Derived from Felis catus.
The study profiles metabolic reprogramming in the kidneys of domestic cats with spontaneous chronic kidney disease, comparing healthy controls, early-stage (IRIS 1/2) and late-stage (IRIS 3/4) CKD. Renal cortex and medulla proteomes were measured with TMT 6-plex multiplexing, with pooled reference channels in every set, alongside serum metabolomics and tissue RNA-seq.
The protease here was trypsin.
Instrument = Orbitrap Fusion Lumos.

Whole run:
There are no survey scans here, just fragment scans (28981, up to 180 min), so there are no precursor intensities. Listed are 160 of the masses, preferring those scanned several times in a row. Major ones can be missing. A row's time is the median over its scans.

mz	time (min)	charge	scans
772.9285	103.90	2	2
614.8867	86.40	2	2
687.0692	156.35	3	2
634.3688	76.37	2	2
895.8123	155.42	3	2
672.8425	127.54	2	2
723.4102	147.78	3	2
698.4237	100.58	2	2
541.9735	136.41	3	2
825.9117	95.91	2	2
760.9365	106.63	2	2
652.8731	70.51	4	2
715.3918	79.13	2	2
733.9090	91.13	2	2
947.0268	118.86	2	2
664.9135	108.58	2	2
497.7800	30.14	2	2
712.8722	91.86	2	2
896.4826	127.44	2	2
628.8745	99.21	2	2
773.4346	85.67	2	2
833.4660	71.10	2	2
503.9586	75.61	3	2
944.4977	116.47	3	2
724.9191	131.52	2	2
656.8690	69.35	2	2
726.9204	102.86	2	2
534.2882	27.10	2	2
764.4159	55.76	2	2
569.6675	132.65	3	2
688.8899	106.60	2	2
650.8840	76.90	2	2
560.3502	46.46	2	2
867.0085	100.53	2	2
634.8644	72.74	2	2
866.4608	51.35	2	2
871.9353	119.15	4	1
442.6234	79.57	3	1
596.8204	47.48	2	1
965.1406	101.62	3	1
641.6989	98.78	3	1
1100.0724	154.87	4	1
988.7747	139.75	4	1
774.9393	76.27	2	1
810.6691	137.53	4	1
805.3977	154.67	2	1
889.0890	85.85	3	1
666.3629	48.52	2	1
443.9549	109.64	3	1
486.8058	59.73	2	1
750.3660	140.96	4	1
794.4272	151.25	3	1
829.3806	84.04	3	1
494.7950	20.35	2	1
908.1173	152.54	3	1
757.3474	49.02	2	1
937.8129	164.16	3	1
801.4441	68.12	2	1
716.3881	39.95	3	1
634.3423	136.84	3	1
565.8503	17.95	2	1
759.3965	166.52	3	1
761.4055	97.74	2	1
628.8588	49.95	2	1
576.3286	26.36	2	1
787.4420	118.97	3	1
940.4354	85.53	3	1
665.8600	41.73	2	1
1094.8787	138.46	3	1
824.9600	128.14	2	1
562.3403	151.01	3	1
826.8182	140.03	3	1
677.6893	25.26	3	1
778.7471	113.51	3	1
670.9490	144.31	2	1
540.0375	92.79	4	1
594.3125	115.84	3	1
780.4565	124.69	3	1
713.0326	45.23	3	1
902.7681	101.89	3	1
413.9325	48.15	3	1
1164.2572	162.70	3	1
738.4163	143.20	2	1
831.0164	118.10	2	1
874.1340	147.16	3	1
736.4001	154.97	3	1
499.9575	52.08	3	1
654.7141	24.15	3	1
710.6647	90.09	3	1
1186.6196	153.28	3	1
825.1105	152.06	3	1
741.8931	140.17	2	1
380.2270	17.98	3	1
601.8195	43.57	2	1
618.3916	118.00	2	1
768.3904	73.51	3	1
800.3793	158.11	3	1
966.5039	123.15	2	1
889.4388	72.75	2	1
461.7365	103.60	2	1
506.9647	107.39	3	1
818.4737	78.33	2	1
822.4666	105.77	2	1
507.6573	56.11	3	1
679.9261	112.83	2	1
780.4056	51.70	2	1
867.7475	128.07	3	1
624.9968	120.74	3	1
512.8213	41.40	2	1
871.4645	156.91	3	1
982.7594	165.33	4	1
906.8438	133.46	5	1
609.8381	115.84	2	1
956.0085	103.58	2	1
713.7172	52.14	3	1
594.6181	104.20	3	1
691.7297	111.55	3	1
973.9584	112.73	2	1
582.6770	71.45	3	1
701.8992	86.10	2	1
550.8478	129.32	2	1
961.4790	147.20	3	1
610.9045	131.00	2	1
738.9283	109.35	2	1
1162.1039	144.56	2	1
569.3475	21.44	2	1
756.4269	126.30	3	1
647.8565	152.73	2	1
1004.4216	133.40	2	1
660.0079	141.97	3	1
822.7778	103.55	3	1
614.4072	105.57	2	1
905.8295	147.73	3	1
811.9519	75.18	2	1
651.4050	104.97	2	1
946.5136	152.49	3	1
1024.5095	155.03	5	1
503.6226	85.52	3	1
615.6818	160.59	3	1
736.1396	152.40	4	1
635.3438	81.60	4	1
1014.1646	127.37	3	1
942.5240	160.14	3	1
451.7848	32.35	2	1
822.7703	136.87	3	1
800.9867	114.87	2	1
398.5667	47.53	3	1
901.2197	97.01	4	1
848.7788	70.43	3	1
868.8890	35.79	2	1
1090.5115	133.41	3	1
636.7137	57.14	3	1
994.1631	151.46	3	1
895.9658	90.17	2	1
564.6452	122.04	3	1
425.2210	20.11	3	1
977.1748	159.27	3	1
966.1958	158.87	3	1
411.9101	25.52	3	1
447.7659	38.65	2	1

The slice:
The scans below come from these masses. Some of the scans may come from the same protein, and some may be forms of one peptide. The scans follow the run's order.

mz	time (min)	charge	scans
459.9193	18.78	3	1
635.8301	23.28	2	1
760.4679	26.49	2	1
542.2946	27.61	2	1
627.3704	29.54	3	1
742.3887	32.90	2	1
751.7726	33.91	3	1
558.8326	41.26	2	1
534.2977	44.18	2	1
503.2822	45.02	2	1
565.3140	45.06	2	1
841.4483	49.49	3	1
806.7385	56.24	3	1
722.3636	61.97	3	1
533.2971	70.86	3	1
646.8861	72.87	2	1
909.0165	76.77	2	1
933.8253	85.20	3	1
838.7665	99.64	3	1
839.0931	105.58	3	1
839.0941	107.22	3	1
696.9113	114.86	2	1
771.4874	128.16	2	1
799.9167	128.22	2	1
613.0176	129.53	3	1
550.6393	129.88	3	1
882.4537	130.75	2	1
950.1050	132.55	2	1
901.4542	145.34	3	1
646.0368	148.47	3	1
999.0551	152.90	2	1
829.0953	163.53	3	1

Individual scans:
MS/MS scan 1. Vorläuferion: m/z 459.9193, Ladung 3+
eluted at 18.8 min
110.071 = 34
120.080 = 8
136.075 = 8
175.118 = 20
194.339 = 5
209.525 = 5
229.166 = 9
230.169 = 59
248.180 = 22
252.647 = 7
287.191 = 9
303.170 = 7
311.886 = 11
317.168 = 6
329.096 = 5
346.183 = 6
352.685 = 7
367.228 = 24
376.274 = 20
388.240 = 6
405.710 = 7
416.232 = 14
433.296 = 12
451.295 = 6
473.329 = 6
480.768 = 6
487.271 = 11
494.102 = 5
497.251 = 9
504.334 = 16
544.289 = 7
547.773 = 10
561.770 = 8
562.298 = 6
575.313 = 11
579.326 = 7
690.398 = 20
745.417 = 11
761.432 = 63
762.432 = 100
Identified fragments: 175.118 (y(1)+ +R), 575.313 (y(5)+), 745.417 (y(7)+ +AV), 367.228 (b(1)+ +[TMT6plex]-H), 252.647 (b(2)++ +H), 317.168 (b(3)++ +E), 352.685 (b(4)++ +A), 110.071 (H immonium), 230.169 (tag ion)
Top hit: [TMT6plex]-HHEAVDSVVR
ID confidence: 99%

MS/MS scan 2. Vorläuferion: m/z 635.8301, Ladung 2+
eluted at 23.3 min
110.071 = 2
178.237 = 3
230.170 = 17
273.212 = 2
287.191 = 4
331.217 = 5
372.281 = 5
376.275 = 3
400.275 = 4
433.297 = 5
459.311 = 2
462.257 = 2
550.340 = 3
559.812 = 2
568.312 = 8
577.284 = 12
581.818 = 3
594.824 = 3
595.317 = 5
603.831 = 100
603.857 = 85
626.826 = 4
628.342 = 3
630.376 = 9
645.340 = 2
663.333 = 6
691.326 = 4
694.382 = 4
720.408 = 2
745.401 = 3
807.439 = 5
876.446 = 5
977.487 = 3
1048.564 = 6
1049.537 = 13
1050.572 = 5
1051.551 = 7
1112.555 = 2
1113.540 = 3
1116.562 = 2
Identified fragments: 376.275 (y(1)+ +K[TMT6plex]), 433.297 (y(2)+ +G), 331.217 (b(1)+ +[TMT6plex]-T), 462.257 (b(2)+ +M), 577.284 (b(3)+ +D), 691.326 (b(4)+ +N), 630.376 (y(4)-CH4SO+), 745.401 (y(5)-CH4SO+), 876.446 (y(6)-CH4SO+), 663.333 (a(4)+), 603.831 (parent-CH4SO++), 626.826 (parent-H2O++), 230.170 (tag ion)
Top hit: [TMT6plex]-TMDNM[Oxidation]GK[TMT6plex]
ID confidence: 90%

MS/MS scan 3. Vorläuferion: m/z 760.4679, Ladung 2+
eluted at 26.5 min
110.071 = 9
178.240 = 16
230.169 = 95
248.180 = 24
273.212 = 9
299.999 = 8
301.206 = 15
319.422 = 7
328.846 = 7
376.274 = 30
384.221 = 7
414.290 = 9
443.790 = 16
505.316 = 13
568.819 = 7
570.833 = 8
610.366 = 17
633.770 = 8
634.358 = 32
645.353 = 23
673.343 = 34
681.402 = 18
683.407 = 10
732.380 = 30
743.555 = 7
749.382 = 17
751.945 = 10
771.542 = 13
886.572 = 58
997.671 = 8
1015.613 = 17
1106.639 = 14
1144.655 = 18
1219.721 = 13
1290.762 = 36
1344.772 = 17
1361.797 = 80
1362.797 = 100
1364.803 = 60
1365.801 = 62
Identified fragments: 376.274 (y(1)+ +K[TMT6plex]), 505.316 (y(2)+ +E), 634.358 (y(3)+ +E), 749.382 (y(4)+ +D), 1106.639 (y(5)+ +K[TMT6plex]), 1219.721 (y(6)+ +L), 610.366 (y(6)++), 301.206 (b(1)+ +[TMT6plex]-A), 414.290 (b(2)+ +L), 771.542 (b(3)+ +K[TMT6plex]), 886.572 (b(4)+ +D), 443.790 (b(4)++), 1015.613 (b(5)+ +E), 1144.655 (b(6)+ +E), 273.212 (a(1)+), 743.555 (a(3)+), 751.945 (parent-NH3++), 230.169 (tag ion)
Top hit: [TMT6plex]-ALK[TMT6plex]DEEK[TMT6plex]
ID confidence: 99%

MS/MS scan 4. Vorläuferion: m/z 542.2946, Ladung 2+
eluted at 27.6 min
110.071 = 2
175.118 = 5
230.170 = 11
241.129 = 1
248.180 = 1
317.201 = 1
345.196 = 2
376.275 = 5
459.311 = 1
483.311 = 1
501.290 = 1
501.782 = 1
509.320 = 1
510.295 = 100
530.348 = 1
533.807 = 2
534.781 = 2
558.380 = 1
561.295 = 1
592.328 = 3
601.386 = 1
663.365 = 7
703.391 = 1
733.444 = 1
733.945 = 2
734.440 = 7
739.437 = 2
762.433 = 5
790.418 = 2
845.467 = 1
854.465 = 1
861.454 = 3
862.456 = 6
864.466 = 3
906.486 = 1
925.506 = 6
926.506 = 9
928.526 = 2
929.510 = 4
Identified fragments: 175.118 (y(1)+ +R), 317.201 (b(1)+ +[TMT6plex]-S), 592.328 (b(3)+ +FQ), 663.365 (b(4)+ +A), 762.433 (b(5)+ +V), 703.391 (y(6)-CH4SO+), 845.467 (b(6)-CH4SO+), 734.440 (a(5)+), 510.295 (parent-CH4SO++), 230.170 (tag ion)
Top hit: [TMT6plex]-SFQAVM[Oxidation]R
ID confidence: 90%

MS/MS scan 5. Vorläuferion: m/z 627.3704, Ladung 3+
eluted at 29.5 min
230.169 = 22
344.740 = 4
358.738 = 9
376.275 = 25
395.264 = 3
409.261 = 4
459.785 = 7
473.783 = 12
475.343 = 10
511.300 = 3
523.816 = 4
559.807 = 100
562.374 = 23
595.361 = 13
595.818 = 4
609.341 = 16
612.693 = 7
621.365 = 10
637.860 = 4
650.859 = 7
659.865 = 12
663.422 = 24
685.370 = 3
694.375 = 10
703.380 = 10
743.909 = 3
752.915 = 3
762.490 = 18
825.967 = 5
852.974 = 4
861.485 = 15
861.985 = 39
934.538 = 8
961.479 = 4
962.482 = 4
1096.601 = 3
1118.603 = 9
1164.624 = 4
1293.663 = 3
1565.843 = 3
Identified fragments: 376.275 (y(1)+ +K[TMT6plex]), 475.343 (y(2)+ +V), 562.374 (y(3)+ +S), 663.422 (y(4)+ +T), 762.490 (y(5)+ +V), 934.538 (y(7)+ +GD), 1164.624 (y(9)+ +TE), 1293.663 (y(10)+ +E), 358.738 (b(2)++ +[TMT6plex]-K[TMT6plex]E), 409.261 (b(3)++ +T), 473.783 (b(4)++ +E), 1118.603 (b(6)+ +GD), 559.807 (b(6)++), 609.341 (b(7)++ +V), 659.865 (b(8)++ +T), 703.380 (b(9)++ +S), 752.915 (b(10)++ +V), 650.859 (b(8)-H2O++), 694.375 (b(9)-H2O++), 743.909 (b(10)-H2O++), 621.365 (parent-H2O+++), 230.169 (tag ion)
Top hit: [TMT6plex]-K[TMT6plex]ETEGDVTSVK[TMT6plex]
ID confidence: 99%

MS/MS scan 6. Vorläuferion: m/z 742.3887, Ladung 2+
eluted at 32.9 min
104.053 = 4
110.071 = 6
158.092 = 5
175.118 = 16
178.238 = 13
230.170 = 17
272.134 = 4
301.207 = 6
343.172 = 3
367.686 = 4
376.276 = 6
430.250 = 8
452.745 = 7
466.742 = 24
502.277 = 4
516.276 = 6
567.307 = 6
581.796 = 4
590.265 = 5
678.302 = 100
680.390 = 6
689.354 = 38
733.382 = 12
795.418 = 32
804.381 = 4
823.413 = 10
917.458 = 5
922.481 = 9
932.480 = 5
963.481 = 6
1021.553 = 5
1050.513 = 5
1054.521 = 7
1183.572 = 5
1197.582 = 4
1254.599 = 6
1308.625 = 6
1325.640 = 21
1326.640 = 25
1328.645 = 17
Identified fragments: 175.118 (y(1)+ +R), 689.354 (y(5)+), 804.381 (y(6)+ +D), 917.458 (y(7)+ +L), 1054.521 (y(8)+ +H), 1183.572 (y(9)+ +E), 301.207 (b(1)+ +[TMT6plex]-A), 430.250 (b(2)+ +E), 567.307 (b(3)+ +H), 680.390 (b(4)+ +L), 795.418 (b(5)+ +D), 932.480 (b(6)+ +H), 466.742 (b(6)++), 516.276 (b(7)++ +V), 581.796 (b(8)++ +M), 158.092 (y(1)-NH3+), 733.382 (parent-H2O++), 104.053 (M immonium), 110.071 (H immonium), 230.170 (tag ion)
Top hit: [TMT6plex]-AEHLDHVMFR
ID confidence: 99%

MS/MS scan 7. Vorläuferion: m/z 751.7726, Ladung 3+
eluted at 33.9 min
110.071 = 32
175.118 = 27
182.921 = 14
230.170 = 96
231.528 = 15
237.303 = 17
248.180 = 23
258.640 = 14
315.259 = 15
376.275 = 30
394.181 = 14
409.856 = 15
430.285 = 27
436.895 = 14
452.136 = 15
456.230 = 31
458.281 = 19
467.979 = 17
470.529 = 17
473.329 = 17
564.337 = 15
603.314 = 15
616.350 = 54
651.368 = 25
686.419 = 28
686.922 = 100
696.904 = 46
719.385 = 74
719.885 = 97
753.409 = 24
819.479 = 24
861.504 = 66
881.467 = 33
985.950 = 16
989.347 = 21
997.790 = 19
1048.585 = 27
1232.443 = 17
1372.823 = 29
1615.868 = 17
Identified fragments: 376.275 (y(1)+ +K[TMT6plex]), 564.337 (y(3)+ +GM), 651.368 (y(4)+ +S), 861.504 (y(6)+ +PL), 1372.823 (y(9)+ +PGK[TMT6plex]), 686.922 (y(9)++), 819.479 (y(11)++ +HQ), 430.285 (b(2)+ +[TMT6plex]-TV), 616.350 (b(4)+ +AD), 753.409 (b(5)+ +H), 881.467 (b(6)+ +Q), 696.904 (b(9)++ +PGK[TMT6plex]), 473.329 (a(3)+), 110.071 (H immonium), 230.170 (tag ion)
Top hit: [TMT6plex]-TVADHQPGK[TMT6plex]PLSGMK[TMT6plex]
ID confidence: 99%

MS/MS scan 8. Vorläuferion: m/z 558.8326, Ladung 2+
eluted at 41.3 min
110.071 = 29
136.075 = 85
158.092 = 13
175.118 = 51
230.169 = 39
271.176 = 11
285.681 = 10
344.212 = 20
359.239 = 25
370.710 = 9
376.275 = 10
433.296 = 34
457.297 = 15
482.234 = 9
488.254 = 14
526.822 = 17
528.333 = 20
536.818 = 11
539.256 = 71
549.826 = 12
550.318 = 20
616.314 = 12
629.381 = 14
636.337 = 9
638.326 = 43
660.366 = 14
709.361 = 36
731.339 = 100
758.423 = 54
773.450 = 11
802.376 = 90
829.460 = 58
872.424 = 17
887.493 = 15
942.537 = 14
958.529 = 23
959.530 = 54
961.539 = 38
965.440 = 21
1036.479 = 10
Identified fragments: 175.118 (y(1)+ +R), 359.239 (y(3)+ +AL), 660.366 (y(6)+ +ATE), 773.450 (y(7)+ +L), 344.212 (b(1)+ +[TMT6plex]-N), 457.297 (b(2)+ +L), 528.333 (b(3)+ +A), 629.381 (b(4)+ +T), 758.423 (b(5)+ +E), 829.460 (b(6)+ +A), 942.537 (b(7)+ +L), 158.092 (y(1)-NH3+), 271.176 (y(2)-NH3+), 549.826 (parent-H2O++), 550.318 (parent-NH3++), 230.169 (tag ion)
Top hit: [TMT6plex]-NLATEALR
ID confidence: 99%

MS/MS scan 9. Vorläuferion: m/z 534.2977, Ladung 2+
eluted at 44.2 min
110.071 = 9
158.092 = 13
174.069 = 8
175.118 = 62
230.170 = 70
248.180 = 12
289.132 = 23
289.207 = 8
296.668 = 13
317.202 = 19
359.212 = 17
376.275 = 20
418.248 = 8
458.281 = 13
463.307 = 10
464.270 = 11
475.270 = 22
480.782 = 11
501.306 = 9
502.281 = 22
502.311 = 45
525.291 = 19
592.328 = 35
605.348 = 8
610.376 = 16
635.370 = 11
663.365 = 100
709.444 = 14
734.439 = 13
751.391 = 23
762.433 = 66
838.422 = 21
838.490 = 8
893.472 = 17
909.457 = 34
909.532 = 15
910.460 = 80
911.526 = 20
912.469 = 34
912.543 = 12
Compared with scan 4, the neutral mass is about 15.99 Da lighter. Shared peaks include that scan's b(1)+, b(3)+, b(4)+, b(5)+ and y(1)+.
Identified fragments: 175.118 (y(1)+ +R), 751.391 (y(6)+), 317.202 (b(1)+ +[TMT6plex]-S), 464.270 (b(2)+ +F), 592.328 (b(3)+ +Q), 663.365 (b(4)+ +A), 762.433 (b(5)+ +V), 893.472 (b(6)+ +M), 158.092 (y(1)-NH3+), 289.132 (y(2)-NH3+), 289.207 (a(1)+), 635.370 (a(4)+), 734.439 (a(5)+), 525.291 (parent-H2O++), 230.170 (tag ion)
Top hit: [TMT6plex]-SFQAVMR
ID confidence: 99%

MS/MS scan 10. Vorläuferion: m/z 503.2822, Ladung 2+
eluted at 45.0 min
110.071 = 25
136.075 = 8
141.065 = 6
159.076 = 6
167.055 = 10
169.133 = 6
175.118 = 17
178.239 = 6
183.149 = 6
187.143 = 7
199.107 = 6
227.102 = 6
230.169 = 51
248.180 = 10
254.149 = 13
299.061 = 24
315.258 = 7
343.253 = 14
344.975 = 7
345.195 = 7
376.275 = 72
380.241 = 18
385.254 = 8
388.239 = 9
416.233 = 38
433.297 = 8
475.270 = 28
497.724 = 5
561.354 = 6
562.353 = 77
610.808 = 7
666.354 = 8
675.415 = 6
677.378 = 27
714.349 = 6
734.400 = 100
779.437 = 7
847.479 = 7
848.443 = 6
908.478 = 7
Identified fragments: no assignments
Top hit: none found

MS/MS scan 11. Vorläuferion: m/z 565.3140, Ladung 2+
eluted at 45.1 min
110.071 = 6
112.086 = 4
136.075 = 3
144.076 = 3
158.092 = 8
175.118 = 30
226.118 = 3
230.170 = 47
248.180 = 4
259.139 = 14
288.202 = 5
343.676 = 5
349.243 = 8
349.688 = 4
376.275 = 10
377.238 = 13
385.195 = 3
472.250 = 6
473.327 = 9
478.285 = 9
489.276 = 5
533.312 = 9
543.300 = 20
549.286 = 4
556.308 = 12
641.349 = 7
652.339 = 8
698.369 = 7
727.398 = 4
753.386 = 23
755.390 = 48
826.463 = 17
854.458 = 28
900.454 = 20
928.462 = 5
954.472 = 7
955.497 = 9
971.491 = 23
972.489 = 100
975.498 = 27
Identified fragments: 175.118 (y(1)+ +R), 489.276 (y(5)+), 652.339 (y(6)+ +Y), 753.386 (y(7)+ +T), 377.238 (b(1)+ +[TMT6plex]-F), 478.285 (b(2)+ +T), 641.349 (b(3)+ +Y), 698.369 (b(4)+ +G), 755.390 (b(5)+ +G), 854.458 (b(6)+ +V), 955.497 (b(7)+ +T), 158.092 (y(1)-NH3+), 259.139 (y(2)-NH3+), 472.250 (y(5)-NH3+), 349.243 (a(1)+), 727.398 (a(5)+), 826.463 (a(6)+), 556.308 (parent-H2O++), 112.086 (R-NH3 immonium), 136.075 (Y immonium), 230.170 (tag ion)
Top hit: [TMT6plex]-FTYGGVTR
ID confidence: 99%

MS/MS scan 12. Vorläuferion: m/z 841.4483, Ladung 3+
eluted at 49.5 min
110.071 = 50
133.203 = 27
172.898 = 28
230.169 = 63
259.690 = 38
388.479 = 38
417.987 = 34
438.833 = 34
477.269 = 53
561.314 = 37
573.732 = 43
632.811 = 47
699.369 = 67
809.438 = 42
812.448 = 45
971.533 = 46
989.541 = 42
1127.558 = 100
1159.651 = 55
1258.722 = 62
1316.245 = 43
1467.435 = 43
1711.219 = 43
Identified fragments: 699.369 (y(3)+ +YC[Carbamidomethyl]K[TMT6plex]), 812.448 (y(4)+ +I), 1127.558 (y(7)+ +GEE), 632.811 (y(8)++ +H), 989.541 (b(7)+), 1159.651 (b(9)+ +VA), 1258.722 (b(10)+ +V), 971.533 (b(7)-H2O+), 110.071 (H immonium), 230.169 (tag ion)
Top hit: K[TMT6plex]NLDSTTVAVHGEEIYC[Carbamidomethyl]K[TMT6plex]
ID confidence: 85%

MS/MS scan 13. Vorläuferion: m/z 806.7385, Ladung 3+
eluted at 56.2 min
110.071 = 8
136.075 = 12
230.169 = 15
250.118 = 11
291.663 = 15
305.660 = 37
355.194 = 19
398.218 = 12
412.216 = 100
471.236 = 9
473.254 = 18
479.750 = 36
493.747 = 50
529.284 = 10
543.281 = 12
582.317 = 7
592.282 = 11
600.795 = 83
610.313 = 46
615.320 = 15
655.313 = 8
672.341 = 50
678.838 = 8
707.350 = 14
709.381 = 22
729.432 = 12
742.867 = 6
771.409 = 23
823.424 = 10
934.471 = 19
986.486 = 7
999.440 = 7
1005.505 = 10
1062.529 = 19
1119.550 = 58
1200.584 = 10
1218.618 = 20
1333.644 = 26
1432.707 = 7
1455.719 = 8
Identified fragments: 615.320 (y(5)+), 672.341 (y(6)+ +G), 771.409 (y(7)+ +V), 934.471 (y(8)+ +Y), 1005.505 (y(9)+ +A), 1062.529 (y(10)+ +G), 1119.550 (y(11)+ +G), 1218.618 (y(12)+ +V), 1333.644 (y(13)+ +D), 1432.707 (y(14)+ +V), 473.254 (b(2)+ +[TMT6plex]-NE), 610.313 (b(3)+ +H), 305.660 (b(3)++), 709.381 (b(4)+ +V), 355.194 (b(4)++), 823.424 (b(5)+ +N), 412.216 (b(5)++), 986.486 (b(6)+ +Y), 493.747 (b(6)++), 543.281 (b(7)++ +V), 1200.584 (b(8)+ +D), 600.795 (b(8)++), 678.838 (b(10)++ +VG), 707.350 (b(11)++ +G), 742.867 (b(12)++ +A), 655.313 (y(6)-NH3+), 592.282 (b(8)-NH3++), 582.317 (a(3)+), 110.071 (H immonium), 136.075 (Y immonium), 230.169 (tag ion)
Top hit: [TMT6plex]-NEHVNYVDVGGAYVGPTQNR
ID confidence: 99%

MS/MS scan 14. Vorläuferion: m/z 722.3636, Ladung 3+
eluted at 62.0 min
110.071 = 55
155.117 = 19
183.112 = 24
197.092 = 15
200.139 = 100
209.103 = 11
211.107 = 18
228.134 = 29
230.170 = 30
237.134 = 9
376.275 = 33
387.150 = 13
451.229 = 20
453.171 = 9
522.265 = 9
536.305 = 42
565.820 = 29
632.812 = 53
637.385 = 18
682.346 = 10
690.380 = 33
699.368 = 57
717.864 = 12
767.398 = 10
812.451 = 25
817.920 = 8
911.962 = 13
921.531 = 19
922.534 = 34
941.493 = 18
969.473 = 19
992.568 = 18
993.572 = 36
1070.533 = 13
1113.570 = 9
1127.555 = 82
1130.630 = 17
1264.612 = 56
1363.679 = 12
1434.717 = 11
Relative to scan 12, the neutral mass is about 357.25 Da lighter. Recurring here: that scan's y(3)+, y(4)+, y(7)+ and y(8)++.
Identified fragments: 376.275 (y(1)+ +K[TMT6plex]), 536.305 (y(2)+ +C[Carbamidomethyl]), 699.368 (y(3)+ +Y), 812.451 (y(4)+ +I), 941.493 (y(5)+ +E), 1070.533 (y(6)+ +E), 1127.555 (y(7)+ +G), 1264.612 (y(8)+ +H), 632.812 (y(8)++), 1363.679 (y(9)+ +V), 682.346 (y(9)++), 1434.717 (y(10)+ +A), 717.864 (y(10)++), 767.398 (y(11)++ +V), 817.920 (y(12)++ +T), 911.962 (y(14)++ +ST), 969.473 (y(15)++ +D), 228.134 (b(2)+ +NL), 211.107 (b(2)-NH3+), 200.139 (a(2)+), 237.134 (internal VH), 453.171 (internal HGEE), 110.071 (H immonium), 230.170 (tag ion)
Top hit: NLDSTTVAVHGEEIYC[Carbamidomethyl]K[TMT6plex]
ID confidence: 99%

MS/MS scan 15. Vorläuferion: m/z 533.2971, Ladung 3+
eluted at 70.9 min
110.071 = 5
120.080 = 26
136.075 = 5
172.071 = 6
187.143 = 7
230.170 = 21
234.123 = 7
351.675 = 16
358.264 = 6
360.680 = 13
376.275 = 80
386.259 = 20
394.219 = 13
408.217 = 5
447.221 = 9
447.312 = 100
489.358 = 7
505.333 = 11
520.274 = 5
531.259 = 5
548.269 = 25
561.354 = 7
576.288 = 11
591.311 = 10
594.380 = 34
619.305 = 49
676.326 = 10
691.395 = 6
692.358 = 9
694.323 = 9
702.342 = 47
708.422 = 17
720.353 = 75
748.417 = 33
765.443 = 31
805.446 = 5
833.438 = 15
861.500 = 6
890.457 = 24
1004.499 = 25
Identified fragments: 376.275 (y(1)+ +K[TMT6plex]), 447.312 (y(2)+ +A), 594.380 (y(3)+ +F), 708.422 (y(4)+ +N), 765.443 (y(5)+ +G), 447.221 (b(2)+ +[TMT6plex]-GC[Carbamidomethyl]), 548.269 (b(3)+ +T), 619.305 (b(4)+ +A), 720.353 (b(5)+ +T), 833.438 (b(6)+ +L), 890.457 (b(7)+ +G), 1004.499 (b(8)+ +N), 358.264 (y(1)-H2O+), 691.395 (y(4)-NH3+), 748.417 (y(5)-NH3+), 861.500 (y(6)-NH3+), 702.342 (b(5)-H2O+), 520.274 (a(3)+), 591.311 (a(4)+), 692.358 (a(5)+), 805.446 (a(6)+), 172.071 (internal GN), 120.080 (F immonium), 230.170 (tag ion)
Top hit: [TMT6plex]-GC[Carbamidomethyl]TATLGNFAK[TMT6plex]
ID confidence: 99%

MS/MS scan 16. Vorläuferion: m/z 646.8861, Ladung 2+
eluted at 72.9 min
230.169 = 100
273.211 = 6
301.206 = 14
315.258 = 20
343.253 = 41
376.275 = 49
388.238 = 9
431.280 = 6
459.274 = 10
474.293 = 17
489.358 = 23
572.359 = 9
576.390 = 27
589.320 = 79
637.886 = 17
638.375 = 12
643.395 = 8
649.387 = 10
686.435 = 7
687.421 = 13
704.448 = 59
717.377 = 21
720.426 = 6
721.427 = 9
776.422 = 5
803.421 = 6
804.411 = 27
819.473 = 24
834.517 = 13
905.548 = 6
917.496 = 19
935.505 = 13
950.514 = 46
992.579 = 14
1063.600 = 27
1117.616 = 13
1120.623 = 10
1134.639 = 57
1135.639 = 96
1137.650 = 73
Identified fragments: 376.275 (y(1)+ +K[TMT6plex]), 489.358 (y(2)+ +L), 576.390 (y(3)+ +S), 704.448 (y(4)+ +Q), 819.473 (y(5)+ +D), 950.514 (y(6)+ +M), 343.253 (b(1)+ +[TMT6plex]-L), 474.293 (b(2)+ +M), 589.320 (b(3)+ +D), 717.377 (b(4)+ +Q), 804.411 (b(5)+ +S), 917.496 (b(6)+ +L), 686.435 (y(4)-H2O+), 687.421 (y(4)-NH3+), 315.258 (a(1)+), 638.375 (parent-NH3++), 230.169 (tag ion)
Top hit: [TMT6plex]-LMDQSLK[TMT6plex]
ID confidence: 99%
Another precursor seems to contribute: [TMT6plex]-ASALAC[Carbamidomethyl]LK[TMT6plex] (2+, m/z 646.40): 388.238 (b(2)+), 459.274 (b(3)+), 572.359 (b(4)+), 643.395 (b(5)+), 649.387 (y(3)+), 720.426 (y(4)+), 803.421 (b(6)+)

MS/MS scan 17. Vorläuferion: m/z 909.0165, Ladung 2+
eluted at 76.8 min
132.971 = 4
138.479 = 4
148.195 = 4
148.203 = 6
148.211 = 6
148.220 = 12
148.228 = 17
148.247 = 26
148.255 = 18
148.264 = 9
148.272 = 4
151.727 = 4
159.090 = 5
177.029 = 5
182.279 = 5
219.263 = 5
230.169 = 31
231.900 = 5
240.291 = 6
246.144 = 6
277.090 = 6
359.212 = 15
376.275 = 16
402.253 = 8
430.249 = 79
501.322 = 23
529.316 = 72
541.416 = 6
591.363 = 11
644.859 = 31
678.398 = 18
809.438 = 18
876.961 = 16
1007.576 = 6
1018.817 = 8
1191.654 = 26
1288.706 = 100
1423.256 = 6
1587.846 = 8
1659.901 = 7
Identified fragments: 376.275 (y(1)+ +K[TMT6plex]), 591.363 (y(3)+ +SQ), 678.398 (y(4)+ +S), 809.438 (y(5)+ +M), 1007.576 (y(7)+ +VV), 1191.654 (y(9)+ +PS), 1288.706 (y(10)+ +P), 644.859 (y(10)++), 359.212 (b(1)+ +[TMT6plex]-E), 430.249 (b(2)+ +A), 529.316 (b(3)+ +V), 402.253 (a(2)+), 501.322 (a(3)+), 230.169 (tag ion)
Top hit: [TMT6plex]-EAVPPSVVMSSQK[TMT6plex]
ID confidence: 99%

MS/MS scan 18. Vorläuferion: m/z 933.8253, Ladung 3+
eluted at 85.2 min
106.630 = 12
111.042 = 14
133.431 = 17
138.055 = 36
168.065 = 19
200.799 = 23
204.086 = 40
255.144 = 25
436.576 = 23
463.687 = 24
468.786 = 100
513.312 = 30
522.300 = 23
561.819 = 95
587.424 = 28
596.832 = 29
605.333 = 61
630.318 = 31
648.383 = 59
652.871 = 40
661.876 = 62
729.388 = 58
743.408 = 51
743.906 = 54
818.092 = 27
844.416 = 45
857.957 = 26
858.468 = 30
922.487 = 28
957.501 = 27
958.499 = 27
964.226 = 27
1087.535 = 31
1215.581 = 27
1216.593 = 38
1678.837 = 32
Identified fragments: 630.318 (y(6)+), 729.388 (y(7)+ +V), 844.416 (y(8)+ +D), 957.501 (y(9)+ +I), 1215.581 (y(11)+ +EE), 587.424 (b(1)+ +[TMT6plex]-K[TMT6plex]), 468.786 (b(4)++ +HPD), 561.819 (b(6)++ +AD), 605.333 (b(7)++ +S), 661.876 (b(8)++ +L), 743.408 (b(9)++ +Y), 255.144 (y(2)-NH3+), 652.871 (b(8)-H2O++), 743.906 (b(9)++ isotope), 958.499 (y(9)+ isotope), 1216.593 (y(11)+ isotope)
Top hit: [TMT6plex]-K[TMT6plex]HPDADSLYVEEIDVGETAPR
ID confidence: 99%

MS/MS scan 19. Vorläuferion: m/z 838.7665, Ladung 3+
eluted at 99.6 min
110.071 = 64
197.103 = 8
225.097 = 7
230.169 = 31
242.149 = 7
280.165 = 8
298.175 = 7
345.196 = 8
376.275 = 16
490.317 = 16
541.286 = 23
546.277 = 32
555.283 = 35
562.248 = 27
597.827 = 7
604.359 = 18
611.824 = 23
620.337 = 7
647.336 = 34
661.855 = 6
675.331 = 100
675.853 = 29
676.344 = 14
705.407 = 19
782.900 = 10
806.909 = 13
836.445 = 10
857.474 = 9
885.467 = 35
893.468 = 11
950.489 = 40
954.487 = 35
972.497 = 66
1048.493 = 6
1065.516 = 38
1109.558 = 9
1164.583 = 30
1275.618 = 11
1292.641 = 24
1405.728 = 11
Identified fragments: 376.275 (y(1)+ +K[TMT6plex]), 490.317 (y(2)+ +N), 604.359 (y(3)+ +N), 705.407 (y(4)+ +T), 836.445 (y(5)+ +M), 893.468 (y(6)+ +G), 950.489 (y(7)+ +G), 1065.516 (y(8)+ +D), 1164.583 (y(9)+ +V), 1292.641 (y(10)+ +Q), 1405.728 (y(11)+ +L), 345.196 (b(1)+ +[TMT6plex]-D), 562.248 (b(3)+ +C[Carbamidomethyl]G), 675.331 (b(4)+ +I), 885.467 (b(6)+ +PL), 972.497 (b(7)+ +S), 1109.558 (b(8)+ +H), 555.283 (b(8)++), 611.824 (b(9)++ +L), 675.853 (b(10)++ +Q), 782.900 (b(12)++ +VD), 1048.493 (y(8)-NH3+), 1275.618 (y(10)-NH3+), 954.487 (b(7)-H2O+), 546.277 (b(8)-H2O++), 647.336 (a(4)+), 857.474 (a(6)+), 197.103 (internal SH-CO), 225.097 (internal SH), 242.149 (internal LQ), 280.165 (internal PLS-H2O), 298.175 (internal PLS), 110.071 (H immonium), 230.169 (tag ion)
Top hit: [TMT6plex]-DC[Carbamidomethyl]GIPLSHLQVDGGMTNNK[TMT6plex]
ID confidence: 99%

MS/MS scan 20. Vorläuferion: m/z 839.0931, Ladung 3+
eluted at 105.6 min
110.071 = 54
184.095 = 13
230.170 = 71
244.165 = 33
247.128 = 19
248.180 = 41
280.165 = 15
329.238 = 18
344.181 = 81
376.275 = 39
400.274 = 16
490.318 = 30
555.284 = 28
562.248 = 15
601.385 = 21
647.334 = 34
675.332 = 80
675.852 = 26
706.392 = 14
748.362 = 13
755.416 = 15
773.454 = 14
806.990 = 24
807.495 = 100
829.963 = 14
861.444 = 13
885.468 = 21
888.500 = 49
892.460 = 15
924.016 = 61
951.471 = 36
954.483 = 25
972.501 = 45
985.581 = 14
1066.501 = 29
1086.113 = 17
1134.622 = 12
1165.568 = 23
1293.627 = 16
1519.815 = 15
Relative to scan 19, the neutral mass is about 0.98 Da heavier. Shared peaks include scan 19's b(3)+, b(4)+, b(6)+, b(7)+, b(8)++, b(10)++, y(1)+ and y(2)+. Shifted by that mass: that scan's y(4)+ to 706.392, y(7)+ to 951.471, y(8)+ to 1066.501, y(9)+ to 1165.568, y(10)+ to 1293.627.
Identified fragments: 376.275 (y(1)+ +K[TMT6plex]), 490.318 (y(2)+ +N), 706.392 (y(4)+ +TN[Deamidated]), 951.471 (y(7)+ +GGM), 1066.501 (y(8)+ +D), 1165.568 (y(9)+ +V), 1293.627 (y(10)+ +Q), 562.248 (b(3)+ +[TMT6plex]-DC[Carbamidomethyl]G), 675.332 (b(4)+ +I), 885.468 (b(6)+ +PL), 972.501 (b(7)+ +S), 555.284 (b(8)++ +H), 675.852 (b(10)++ +LQ), 954.483 (b(7)-H2O+), 647.334 (a(4)+), 110.071 (H immonium), 230.170 (tag ion)
Top hit: [TMT6plex]-DC[Carbamidomethyl]GIPLSHLQVDGGMTN[Deamidated]NK[TMT6plex]
ID confidence: 90%
Not ruled out: [TMT6plex]-DC[Carbamidomethyl]GIPLSHLQVDGGMTNN[Deamidated]K[TMT6plex], probability 5%
The peaks do not settle the modification site.

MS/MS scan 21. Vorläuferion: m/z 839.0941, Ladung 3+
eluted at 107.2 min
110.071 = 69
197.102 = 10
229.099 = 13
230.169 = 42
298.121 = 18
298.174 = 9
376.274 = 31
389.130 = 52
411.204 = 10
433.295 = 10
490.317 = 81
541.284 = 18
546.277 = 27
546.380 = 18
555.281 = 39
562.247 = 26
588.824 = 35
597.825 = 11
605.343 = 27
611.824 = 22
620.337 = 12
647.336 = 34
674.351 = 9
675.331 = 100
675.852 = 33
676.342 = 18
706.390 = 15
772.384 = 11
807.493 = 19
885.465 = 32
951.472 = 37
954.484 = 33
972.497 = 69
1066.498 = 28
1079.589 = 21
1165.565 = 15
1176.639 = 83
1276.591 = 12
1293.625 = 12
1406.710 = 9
The same precursor as scan 20, but 2 min later. The peaks in common include that scan's b(10)++, y(1)+, y(2)+, y(4)+, y(7)+, y(8)+, y(9)+ and y(10)+.
Identified fragments: 376.274 (y(1)+ +K[TMT6plex]), 490.317 (y(2)+ +N), 605.343 (y(3)+ +N[Deamidated]), 706.390 (y(4)+ +T), 951.472 (y(7)+ +GGM), 1066.498 (y(8)+ +D), 1165.565 (y(9)+ +V), 1293.625 (y(10)+ +Q), 1406.710 (y(11)+ +L), 562.247 (b(3)+ +[TMT6plex]-DC[Carbamidomethyl]G), 675.331 (b(4)+ +I), 772.384 (b(5)+ +P), 885.465 (b(6)+ +L), 972.497 (b(7)+ +S), 555.281 (b(8)++ +H), 611.824 (b(9)++ +L), 675.852 (b(10)++ +Q), 1276.591 (y(10)-NH3+), 954.484 (b(7)-H2O+), 546.277 (b(8)-H2O++), 647.336 (a(4)+), 298.174 (internal PLS), 110.071 (H immonium), 230.169 (tag ion)
Top hit: [TMT6plex]-DC[Carbamidomethyl]GIPLSHLQVDGGMTN[Deamidated]NK[TMT6plex]
ID confidence: 99%

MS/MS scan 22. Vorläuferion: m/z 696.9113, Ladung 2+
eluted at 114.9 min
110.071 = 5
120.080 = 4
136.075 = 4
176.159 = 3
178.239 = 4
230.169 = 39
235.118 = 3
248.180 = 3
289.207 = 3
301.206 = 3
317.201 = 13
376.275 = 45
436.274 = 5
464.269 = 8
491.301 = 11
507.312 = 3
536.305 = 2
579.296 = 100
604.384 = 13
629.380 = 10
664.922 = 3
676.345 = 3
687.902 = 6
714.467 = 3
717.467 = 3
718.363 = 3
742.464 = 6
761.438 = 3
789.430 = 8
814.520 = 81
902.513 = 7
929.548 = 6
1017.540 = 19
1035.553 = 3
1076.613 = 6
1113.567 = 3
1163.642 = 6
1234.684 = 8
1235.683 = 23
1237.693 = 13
Identified fragments: 376.275 (y(1)+ +K[TMT6plex]), 491.301 (y(2)+ +D), 604.384 (y(3)+ +L), 717.467 (y(4)+ +I), 814.520 (y(5)+ +P), 929.548 (y(6)+ +D), 1076.613 (y(7)+ +F), 317.201 (b(1)+ +[TMT6plex]-S), 464.269 (b(2)+ +F), 579.296 (b(3)+ +D), 676.345 (b(4)+ +P), 789.430 (b(5)+ +I), 902.513 (b(6)+ +L), 1017.540 (b(7)+ +D), 289.207 (a(1)+), 436.274 (a(2)+), 761.438 (a(5)+), 687.902 (parent-H2O++), 120.080 (F immonium), 230.169 (tag ion)
Top hit: [TMT6plex]-SFDPILDK[TMT6plex]
ID confidence: 99%

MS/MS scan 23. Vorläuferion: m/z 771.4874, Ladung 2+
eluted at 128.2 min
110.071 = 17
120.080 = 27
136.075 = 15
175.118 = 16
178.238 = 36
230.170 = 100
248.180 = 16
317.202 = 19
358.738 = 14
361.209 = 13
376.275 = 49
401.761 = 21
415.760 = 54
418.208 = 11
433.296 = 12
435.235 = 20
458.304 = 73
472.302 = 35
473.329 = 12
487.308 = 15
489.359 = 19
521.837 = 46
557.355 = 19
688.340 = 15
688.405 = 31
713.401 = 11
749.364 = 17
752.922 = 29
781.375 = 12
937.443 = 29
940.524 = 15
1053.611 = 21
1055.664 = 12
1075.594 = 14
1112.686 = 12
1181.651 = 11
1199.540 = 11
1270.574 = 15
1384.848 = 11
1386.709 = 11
Identified fragments: 376.275 (y(1)+ +K[TMT6plex]), 489.359 (y(2)+ +L), 1055.664 (y(7)+), 1112.686 (y(8)+ +G), 317.202 (b(1)+ +[TMT6plex]-S), 487.308 (b(3)+ +LG), 713.401 (b(5)+ +PE), 940.524 (b(7)+ +NL), 1053.611 (b(8)+ +L), 230.170 (tag ion)
Top hit: [TMT6plex]-SLGPENLLLK[TMT6plex]
ID confidence: 99%
Another precursor seems to contribute: [TMT6plex]-K[TMT6plex]ENIVAFDEMIEPYR (3+, m/z 771.42): 175.118 (y(1)+), 435.235 (y(3)+), 937.443 (y(7)+), 1199.540 (y(9)+), 1270.574 (y(10)+)

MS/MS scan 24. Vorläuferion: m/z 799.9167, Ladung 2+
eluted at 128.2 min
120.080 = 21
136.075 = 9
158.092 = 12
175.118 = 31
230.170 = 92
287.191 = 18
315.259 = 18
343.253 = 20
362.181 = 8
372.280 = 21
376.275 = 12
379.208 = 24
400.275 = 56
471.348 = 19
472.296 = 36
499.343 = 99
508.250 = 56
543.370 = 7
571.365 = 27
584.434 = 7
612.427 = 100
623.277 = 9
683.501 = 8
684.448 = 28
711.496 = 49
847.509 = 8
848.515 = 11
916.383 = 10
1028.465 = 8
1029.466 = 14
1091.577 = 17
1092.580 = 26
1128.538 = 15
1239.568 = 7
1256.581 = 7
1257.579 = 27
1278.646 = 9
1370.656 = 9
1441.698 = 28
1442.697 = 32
Identified fragments: 175.118 (y(1)+ +R), 379.208 (y(3)+ +GF), 508.250 (y(4)+ +E), 623.277 (y(5)+ +D), 1028.465 (y(8)+ +LYE), 1256.581 (y(10)+ +EV), 343.253 (b(1)+ +[TMT6plex]-I), 472.296 (b(2)+ +E), 571.365 (b(3)+ +V), 684.448 (b(4)+ +L), 847.509 (b(5)+ +Y), 1091.577 (b(7)+ +ED), 158.092 (y(1)-NH3+), 362.181 (y(3)-NH3+), 315.259 (a(1)+), 543.370 (a(3)+), 120.080 (F immonium), 136.075 (Y immonium), 230.170 (tag ion)
Top hit: [TMT6plex]-IEVLYEDEGFR
ID confidence: 99%

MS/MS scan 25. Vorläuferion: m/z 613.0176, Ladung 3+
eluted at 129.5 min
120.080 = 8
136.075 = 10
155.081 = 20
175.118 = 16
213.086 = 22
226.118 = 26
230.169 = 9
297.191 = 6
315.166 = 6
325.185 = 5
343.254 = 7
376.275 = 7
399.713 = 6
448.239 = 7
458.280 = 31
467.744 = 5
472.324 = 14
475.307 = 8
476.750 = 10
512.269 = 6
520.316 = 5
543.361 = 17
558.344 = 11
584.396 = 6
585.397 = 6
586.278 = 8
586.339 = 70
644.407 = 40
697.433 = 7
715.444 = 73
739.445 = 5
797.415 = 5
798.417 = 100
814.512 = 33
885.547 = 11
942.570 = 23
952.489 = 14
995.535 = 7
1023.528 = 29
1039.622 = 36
Identified fragments: 175.118 (y(1)+ +R), 472.324 (y(4)+ +AIL), 543.361 (y(5)+ +A), 644.407 (y(6)+ +T), 715.444 (y(7)+ +A), 814.512 (y(8)+ +V), 885.547 (y(9)+ +A), 942.570 (y(10)+ +G), 1039.622 (y(11)+ +P), 520.316 (y(11)++), 343.254 (b(1)+ +[TMT6plex]-L), 458.280 (b(2)+ +D), 586.339 (b(3)+ +Q), 798.417 (b(5)+ +PD), 952.489 (b(7)+ +PG), 1023.528 (b(8)+ +A), 697.433 (y(7)-H2O+), 558.344 (a(3)+), 995.535 (a(8)+), 155.081 (internal PG), 213.086 (internal PD), 226.118 (internal QP), 315.166 (internal ATAA), 325.185 (internal PGAV), 230.169 (tag ion)
Top hit: [TMT6plex]-LDQPDPGAVATAAILR
ID confidence: 99%

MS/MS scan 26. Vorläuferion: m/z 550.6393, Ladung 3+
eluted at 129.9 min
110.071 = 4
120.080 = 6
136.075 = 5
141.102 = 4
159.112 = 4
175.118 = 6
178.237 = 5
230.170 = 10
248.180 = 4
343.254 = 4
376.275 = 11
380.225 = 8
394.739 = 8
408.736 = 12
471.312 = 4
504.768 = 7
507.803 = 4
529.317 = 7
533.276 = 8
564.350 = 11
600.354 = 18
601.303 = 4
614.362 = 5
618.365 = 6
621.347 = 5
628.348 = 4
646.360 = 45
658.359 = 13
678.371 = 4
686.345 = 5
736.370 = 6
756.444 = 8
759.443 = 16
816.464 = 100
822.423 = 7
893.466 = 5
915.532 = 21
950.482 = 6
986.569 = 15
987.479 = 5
Identified fragments: 175.118 (y(1)+ +R), 621.347 (y(4)+ +FLW), 678.371 (y(5)+ +G), 822.423 (y(7)+ +GS), 893.466 (y(8)+ +A), 950.482 (y(9)+ +G), 343.254 (b(1)+ +[TMT6plex]-I), 471.312 (b(2)+ +Q), 600.354 (b(3)+ +E), 756.444 (b(5)+ +VG), 120.080 (F immonium), 230.170 (tag ion)
Top hit: [TMT6plex]-IQEVGAGSGFLWR picked at isotope +1
ID confidence: 90%

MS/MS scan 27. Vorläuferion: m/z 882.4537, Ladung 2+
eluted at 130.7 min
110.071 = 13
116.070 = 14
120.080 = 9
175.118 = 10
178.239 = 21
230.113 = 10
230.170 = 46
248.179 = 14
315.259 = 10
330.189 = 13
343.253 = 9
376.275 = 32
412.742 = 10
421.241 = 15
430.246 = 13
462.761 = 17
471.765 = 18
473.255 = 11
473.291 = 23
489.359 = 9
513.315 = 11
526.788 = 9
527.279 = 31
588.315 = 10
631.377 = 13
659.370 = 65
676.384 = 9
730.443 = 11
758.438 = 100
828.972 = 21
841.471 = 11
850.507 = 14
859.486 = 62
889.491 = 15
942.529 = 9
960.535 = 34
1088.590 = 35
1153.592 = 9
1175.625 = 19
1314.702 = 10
Identified fragments: 116.070 (y(1)+ +P), 473.291 (b(3)+ +[TMT6plex]-SVG), 659.370 (b(4)+ +W), 758.438 (b(5)+ +V), 859.486 (b(6)+ +T), 960.535 (b(7)+ +T), 1088.590 (b(8)+ +Q), 1175.625 (b(9)+ +S), 841.471 (b(6)-H2O+), 942.529 (b(7)-H2O+), 631.377 (a(4)+), 730.443 (a(5)+), 230.113 (internal TQ), 230.170 (tag ion)
Top hit: [TMT6plex]-SVGWVTTQSSESGIP
ID confidence: 99%

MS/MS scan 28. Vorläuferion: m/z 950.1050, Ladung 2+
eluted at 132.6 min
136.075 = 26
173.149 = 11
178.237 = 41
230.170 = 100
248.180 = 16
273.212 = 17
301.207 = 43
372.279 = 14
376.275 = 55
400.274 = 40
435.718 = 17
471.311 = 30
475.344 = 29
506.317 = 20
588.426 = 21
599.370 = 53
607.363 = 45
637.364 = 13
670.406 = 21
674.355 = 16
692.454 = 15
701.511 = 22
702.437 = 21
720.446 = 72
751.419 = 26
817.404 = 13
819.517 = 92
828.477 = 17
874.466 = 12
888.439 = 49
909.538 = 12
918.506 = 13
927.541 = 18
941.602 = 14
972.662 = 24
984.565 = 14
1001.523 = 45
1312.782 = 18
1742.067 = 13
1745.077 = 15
Identified fragments: 376.275 (y(1)+ +K[TMT6plex]), 475.344 (y(2)+ +V), 588.426 (y(3)+ +I), 701.511 (y(4)+ +L), 972.662 (y(7)+ +GTL), 301.207 (b(1)+ +[TMT6plex]-A), 400.274 (b(2)+ +V), 471.311 (b(3)+ +A), 599.370 (b(4)+ +Q), 670.406 (b(5)+ +A), 828.477 (b(7)+ +GT), 927.541 (b(8)+ +V), 984.565 (b(9)+ +G), 909.538 (b(8)-H2O+), 273.212 (a(1)+), 372.279 (a(2)+), 230.170 (tag ion)
Top hit: [TMT6plex]-AVAQAGTVGTLLIVK[TMT6plex]
ID confidence: 99%

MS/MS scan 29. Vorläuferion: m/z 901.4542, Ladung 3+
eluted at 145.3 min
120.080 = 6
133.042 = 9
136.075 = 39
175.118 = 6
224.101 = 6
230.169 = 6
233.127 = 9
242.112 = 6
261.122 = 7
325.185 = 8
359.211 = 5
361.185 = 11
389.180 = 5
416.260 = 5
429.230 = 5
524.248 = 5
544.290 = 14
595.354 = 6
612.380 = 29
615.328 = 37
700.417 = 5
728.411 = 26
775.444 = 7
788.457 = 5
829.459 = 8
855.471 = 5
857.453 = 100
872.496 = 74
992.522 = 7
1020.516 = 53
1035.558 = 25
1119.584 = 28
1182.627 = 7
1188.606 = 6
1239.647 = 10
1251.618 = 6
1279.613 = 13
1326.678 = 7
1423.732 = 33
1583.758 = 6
Identified fragments: 175.118 (y(1)+ +R), 416.260 (y(3)+ +QI), 612.380 (y(5)+ +PV), 775.444 (y(6)+ +Y), 872.496 (y(7)+ +P), 1035.558 (y(8)+ +Y), 1182.627 (y(9)+ +F), 1239.647 (y(10)+ +G), 1326.678 (y(11)+ +S), 1423.732 (y(12)+ +P), 1583.758 (y(13)+ +C[Carbamidomethyl]), 359.211 (b(1)+ +[TMT6plex]-E), 544.290 (b(3)+ +GQ), 615.328 (b(4)+ +A), 728.411 (b(5)+ +L), 857.453 (b(6)+ +E), 1020.516 (b(7)+ +Y), 1119.584 (b(8)+ +V), 1279.613 (b(9)+ +C[Carbamidomethyl]), 595.354 (y(5)-NH3+), 855.471 (y(7)-NH3+), 700.417 (a(5)+), 829.459 (a(6)+), 992.522 (a(7)+), 1251.618 (a(9)+), 224.101 (internal PSG-H2O), 233.127 (internal YP-CO), 242.112 (internal PSG), 261.122 (internal YP), 325.185 (internal PVQ), 389.180 (internal PSGF), 120.080 (F immonium), 133.042 (C(cam) immonium), 136.075 (Y immonium), 230.169 (tag ion)
Top hit: [TMT6plex]-EGQALEYVC[Carbamidomethyl]PSGFYPYPVQIR
ID confidence: 99%

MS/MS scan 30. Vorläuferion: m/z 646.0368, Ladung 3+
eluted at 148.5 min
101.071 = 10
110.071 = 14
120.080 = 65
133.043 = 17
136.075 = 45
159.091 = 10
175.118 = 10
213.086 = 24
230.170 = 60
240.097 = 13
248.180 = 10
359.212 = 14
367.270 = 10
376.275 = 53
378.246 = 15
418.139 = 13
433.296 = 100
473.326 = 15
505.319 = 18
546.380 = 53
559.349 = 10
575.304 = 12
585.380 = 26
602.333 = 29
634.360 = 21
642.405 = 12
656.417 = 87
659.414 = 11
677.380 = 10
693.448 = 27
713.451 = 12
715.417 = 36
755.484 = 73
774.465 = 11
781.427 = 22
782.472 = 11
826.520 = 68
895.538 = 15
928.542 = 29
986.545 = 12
Identified fragments: 376.275 (y(1)+ +K[TMT6plex]), 433.296 (y(2)+ +G), 546.380 (y(3)+ +L), 693.448 (y(4)+ +F), 359.212 (b(1)+ +[TMT6plex]-E), 585.380 (b(3)+ +LL), 656.417 (b(4)+ +A), 755.484 (b(5)+ +V), 826.520 (b(6)+ +A), 986.545 (b(7)+ +C[Carbamidomethyl]), 418.139 (internal C[Carbamidomethyl]EQ), 101.071 (Q immonium), 120.080 (F immonium), 133.043 (C(cam) immonium), 230.170 (tag ion)
Top hit: [TMT6plex]-ELLAVAC[Carbamidomethyl]EQFLGK[TMT6plex]
ID confidence: 99%

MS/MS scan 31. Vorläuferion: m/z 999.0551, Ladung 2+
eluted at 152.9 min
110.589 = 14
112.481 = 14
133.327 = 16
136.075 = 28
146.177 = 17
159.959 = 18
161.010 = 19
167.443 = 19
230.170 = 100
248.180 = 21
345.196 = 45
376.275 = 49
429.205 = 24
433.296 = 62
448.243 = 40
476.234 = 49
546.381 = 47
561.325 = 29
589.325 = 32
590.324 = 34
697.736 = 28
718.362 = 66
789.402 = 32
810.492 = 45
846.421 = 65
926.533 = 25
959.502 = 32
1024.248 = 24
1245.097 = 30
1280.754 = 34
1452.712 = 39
Identified fragments: 376.275 (y(1)+ +K[TMT6plex]), 433.296 (y(2)+ +G), 546.381 (y(3)+ +L), 810.492 (y(5)+ +TY), 345.196 (b(1)+ +[TMT6plex]-D), 476.234 (b(2)+ +M), 589.325 (b(3)+ +L), 718.362 (b(4)+ +E), 789.402 (b(5)+ +A), 846.421 (b(6)+ +G), 959.502 (b(7)+ +I), 448.243 (a(2)+), 561.325 (a(3)+), 136.075 (Y immonium), 230.170 (tag ion)
Top hit: [TMT6plex]-DMLEAGILDTYLGK[TMT6plex]
ID confidence: 99%

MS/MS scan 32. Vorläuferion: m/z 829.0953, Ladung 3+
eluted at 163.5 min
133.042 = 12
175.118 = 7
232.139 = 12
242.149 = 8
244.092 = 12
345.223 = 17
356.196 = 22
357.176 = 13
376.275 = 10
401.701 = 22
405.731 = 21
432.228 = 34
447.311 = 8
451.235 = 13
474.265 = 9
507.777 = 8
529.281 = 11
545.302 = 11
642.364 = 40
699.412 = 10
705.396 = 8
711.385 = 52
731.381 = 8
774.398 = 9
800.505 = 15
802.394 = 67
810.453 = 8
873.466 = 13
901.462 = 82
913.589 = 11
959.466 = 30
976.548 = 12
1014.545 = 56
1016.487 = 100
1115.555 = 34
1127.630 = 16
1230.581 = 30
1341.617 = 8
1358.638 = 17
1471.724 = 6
Identified fragments: 175.118 (y(1)+ +R), 232.139 (y(2)+ +G), 345.223 (y(3)+ +L), 474.265 (y(4)+ +E), 545.302 (y(5)+ +A), 731.381 (y(6)+ +W), 959.466 (y(9)+ +GGN), 1016.487 (y(10)+ +G), 1115.555 (y(11)+ +V), 1230.581 (y(12)+ +D), 1358.638 (y(13)+ +Q), 1471.724 (y(14)+ +L), 432.228 (b(2)+ +[TMT6plex]-SD), 529.281 (b(3)+ +P), 642.364 (b(4)+ +L), 802.394 (b(5)+ +C[Carbamidomethyl]), 901.462 (b(6)+ +V), 1014.545 (b(7)+ +L), 1127.630 (b(8)+ +L), 1341.617 (y(13)-NH3+), 774.398 (a(5)+), 873.466 (a(6)+), 242.149 (internal LQ), 244.092 (internal QD), 357.176 (internal LQD), 133.042 (C(cam) immonium)
Top hit: [TMT6plex]-SDPLC[Carbamidomethyl]VLLQDVGGGNWAELGR
ID confidence: 99%

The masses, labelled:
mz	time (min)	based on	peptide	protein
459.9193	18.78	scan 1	[TMT6plex]-HHEAVDSVVR	Receptor expression-enhancing protein 6 (A0ABI8A508)
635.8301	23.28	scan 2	[TMT6plex]-TMDNM[Oxidation]GK[TMT6plex]	MAOA
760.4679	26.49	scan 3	[TMT6plex]-ALK[TMT6plex]DEEK[TMT6plex]	TPM3
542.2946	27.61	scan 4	[TMT6plex]-SFQAVM[Oxidation]R	ACO1
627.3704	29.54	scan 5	[TMT6plex]-K[TMT6plex]ETEGDVTSVK[TMT6plex]	CCT8
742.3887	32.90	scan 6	[TMT6plex]-AEHLDHVMFR	PGM3
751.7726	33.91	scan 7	[TMT6plex]-TVADHQPGK[TMT6plex]PLSGMK[TMT6plex]	COQ3
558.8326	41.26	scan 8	[TMT6plex]-NLATEALR	Receptor expression-enhancing protein 6 (A0ABI8A508)
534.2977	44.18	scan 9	[TMT6plex]-SFQAVMR	ACO1
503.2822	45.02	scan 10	unlabelled	-
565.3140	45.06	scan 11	[TMT6plex]-FTYGGVTR	AK6
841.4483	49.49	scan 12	K[TMT6plex]NLDSTTVAVHGEEIYC[Carbamidomethyl]K[TMT6plex]	CSRP1
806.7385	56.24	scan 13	[TMT6plex]-NEHVNYVDVGGAYVGPTQNR	MAOA
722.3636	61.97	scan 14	NLDSTTVAVHGEEIYC[Carbamidomethyl]K[TMT6plex]	CSRP1
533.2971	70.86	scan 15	[TMT6plex]-GC[Carbamidomethyl]TATLGNFAK[TMT6plex]	RPS2
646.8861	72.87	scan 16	[TMT6plex]-LMDQSLK[TMT6plex]	TPM3
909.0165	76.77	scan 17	[TMT6plex]-EAVPPSVVMSSQK[TMT6plex]	NADH dehydrogenase [ubiquinone] 1 alpha subcomplex subunit 7 (A0ABI8ASG2)
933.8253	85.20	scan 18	[TMT6plex]-K[TMT6plex]HPDADSLYVEEIDVGETAPR	AIMP1
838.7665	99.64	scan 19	[TMT6plex]-DC[Carbamidomethyl]GIPLSHLQVDGGMTNNK[TMT6plex]	glycerol kinase (A0ABI7YSC8)
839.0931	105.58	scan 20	[TMT6plex]-DC[Carbamidomethyl]GIPLSHLQVDGGMTN[Deamidated]NK[TMT6plex] (site uncertain)	glycerol kinase (A0ABI7YSC8)
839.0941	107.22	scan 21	[TMT6plex]-DC[Carbamidomethyl]GIPLSHLQVDGGMTN[Deamidated]NK[TMT6plex]	glycerol kinase (A0ABI7YSC8)
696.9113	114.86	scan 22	[TMT6plex]-SFDPILDK[TMT6plex]	COQ3
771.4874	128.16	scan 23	[TMT6plex]-SLGPENLLLK[TMT6plex]	ATP11C
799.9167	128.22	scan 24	[TMT6plex]-IEVLYEDEGFR	PSMD1
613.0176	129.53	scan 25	[TMT6plex]-LDQPDPGAVATAAILR	TKFC
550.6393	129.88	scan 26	[TMT6plex]-IQEVGAGSGFLWR picked at isotope +1	ACSBG1
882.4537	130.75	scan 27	[TMT6plex]-SVGWVTTQSSESGIP	a variant or close relative of glycerol kinase (A0ABI7YSC8)
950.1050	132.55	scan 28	[TMT6plex]-AVAQAGTVGTLLIVK[TMT6plex]	TKFC
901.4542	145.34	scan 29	[TMT6plex]-EGQALEYVC[Carbamidomethyl]PSGFYPYPVQIR	CFB
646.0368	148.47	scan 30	[TMT6plex]-ELLAVAC[Carbamidomethyl]EQFLGK[TMT6plex]	FLOT2
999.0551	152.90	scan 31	[TMT6plex]-DMLEAGILDTYLGK[TMT6plex]	CCT8
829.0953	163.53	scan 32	[TMT6plex]-SDPLC[Carbamidomethyl]VLLQDVGGGNWAELGR	CPNE1

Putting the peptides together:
- Scans 1 and 8: 2 peptides of Receptor expression-enhancing protein 6 (A0ABI8A508). These scans cover residues 131-138 and 262-271 of its 584 residues.
- Scans 2 and 13: 2 peptides of Amine oxidase (MAOA, A0ABI7VTN5). These scans cover residues 656-675 and 729-735 of its 1126 residues.
- Scans 3 and 16: 2 peptides of Tropomyosin 3 (TPM3, A0ABI7ZJ59). These scans cover residues 135-141 and 200-206 of its 285 residues.
- Scans 5 and 31: 2 peptides of T-complex protein 1 subunit theta (CCT8, A0ABI7Y1X6). These scans cover residues 225-235 and 518-531 of its 575 residues.
- Scans 7 and 22: 2 peptides of Ubiquinone biosynthesis O-methyltransferase, mitochondrial (COQ3, A0ABI7WVA4). These scans cover residues 77-91 and 131-138 of its 311 residues.
- Scans 12 and 14: 2 peptides of Cysteine and glycine-rich protein 1 (CSRP1, A0ABI7W8H2). These scans cover residues 96-113 of its 247 residues.
- Scans 19, 20, 21 and 27: 2 peptides of glycerol kinase (GK, A0ABI7YSC8) or of its close relatives.
- Scans 25 and 28: 2 peptides of Triokinase/FMN cyclase (TKFC, A0ABI8ABE6). These scans cover residues 95-109 and 552-567 of its 578 residues.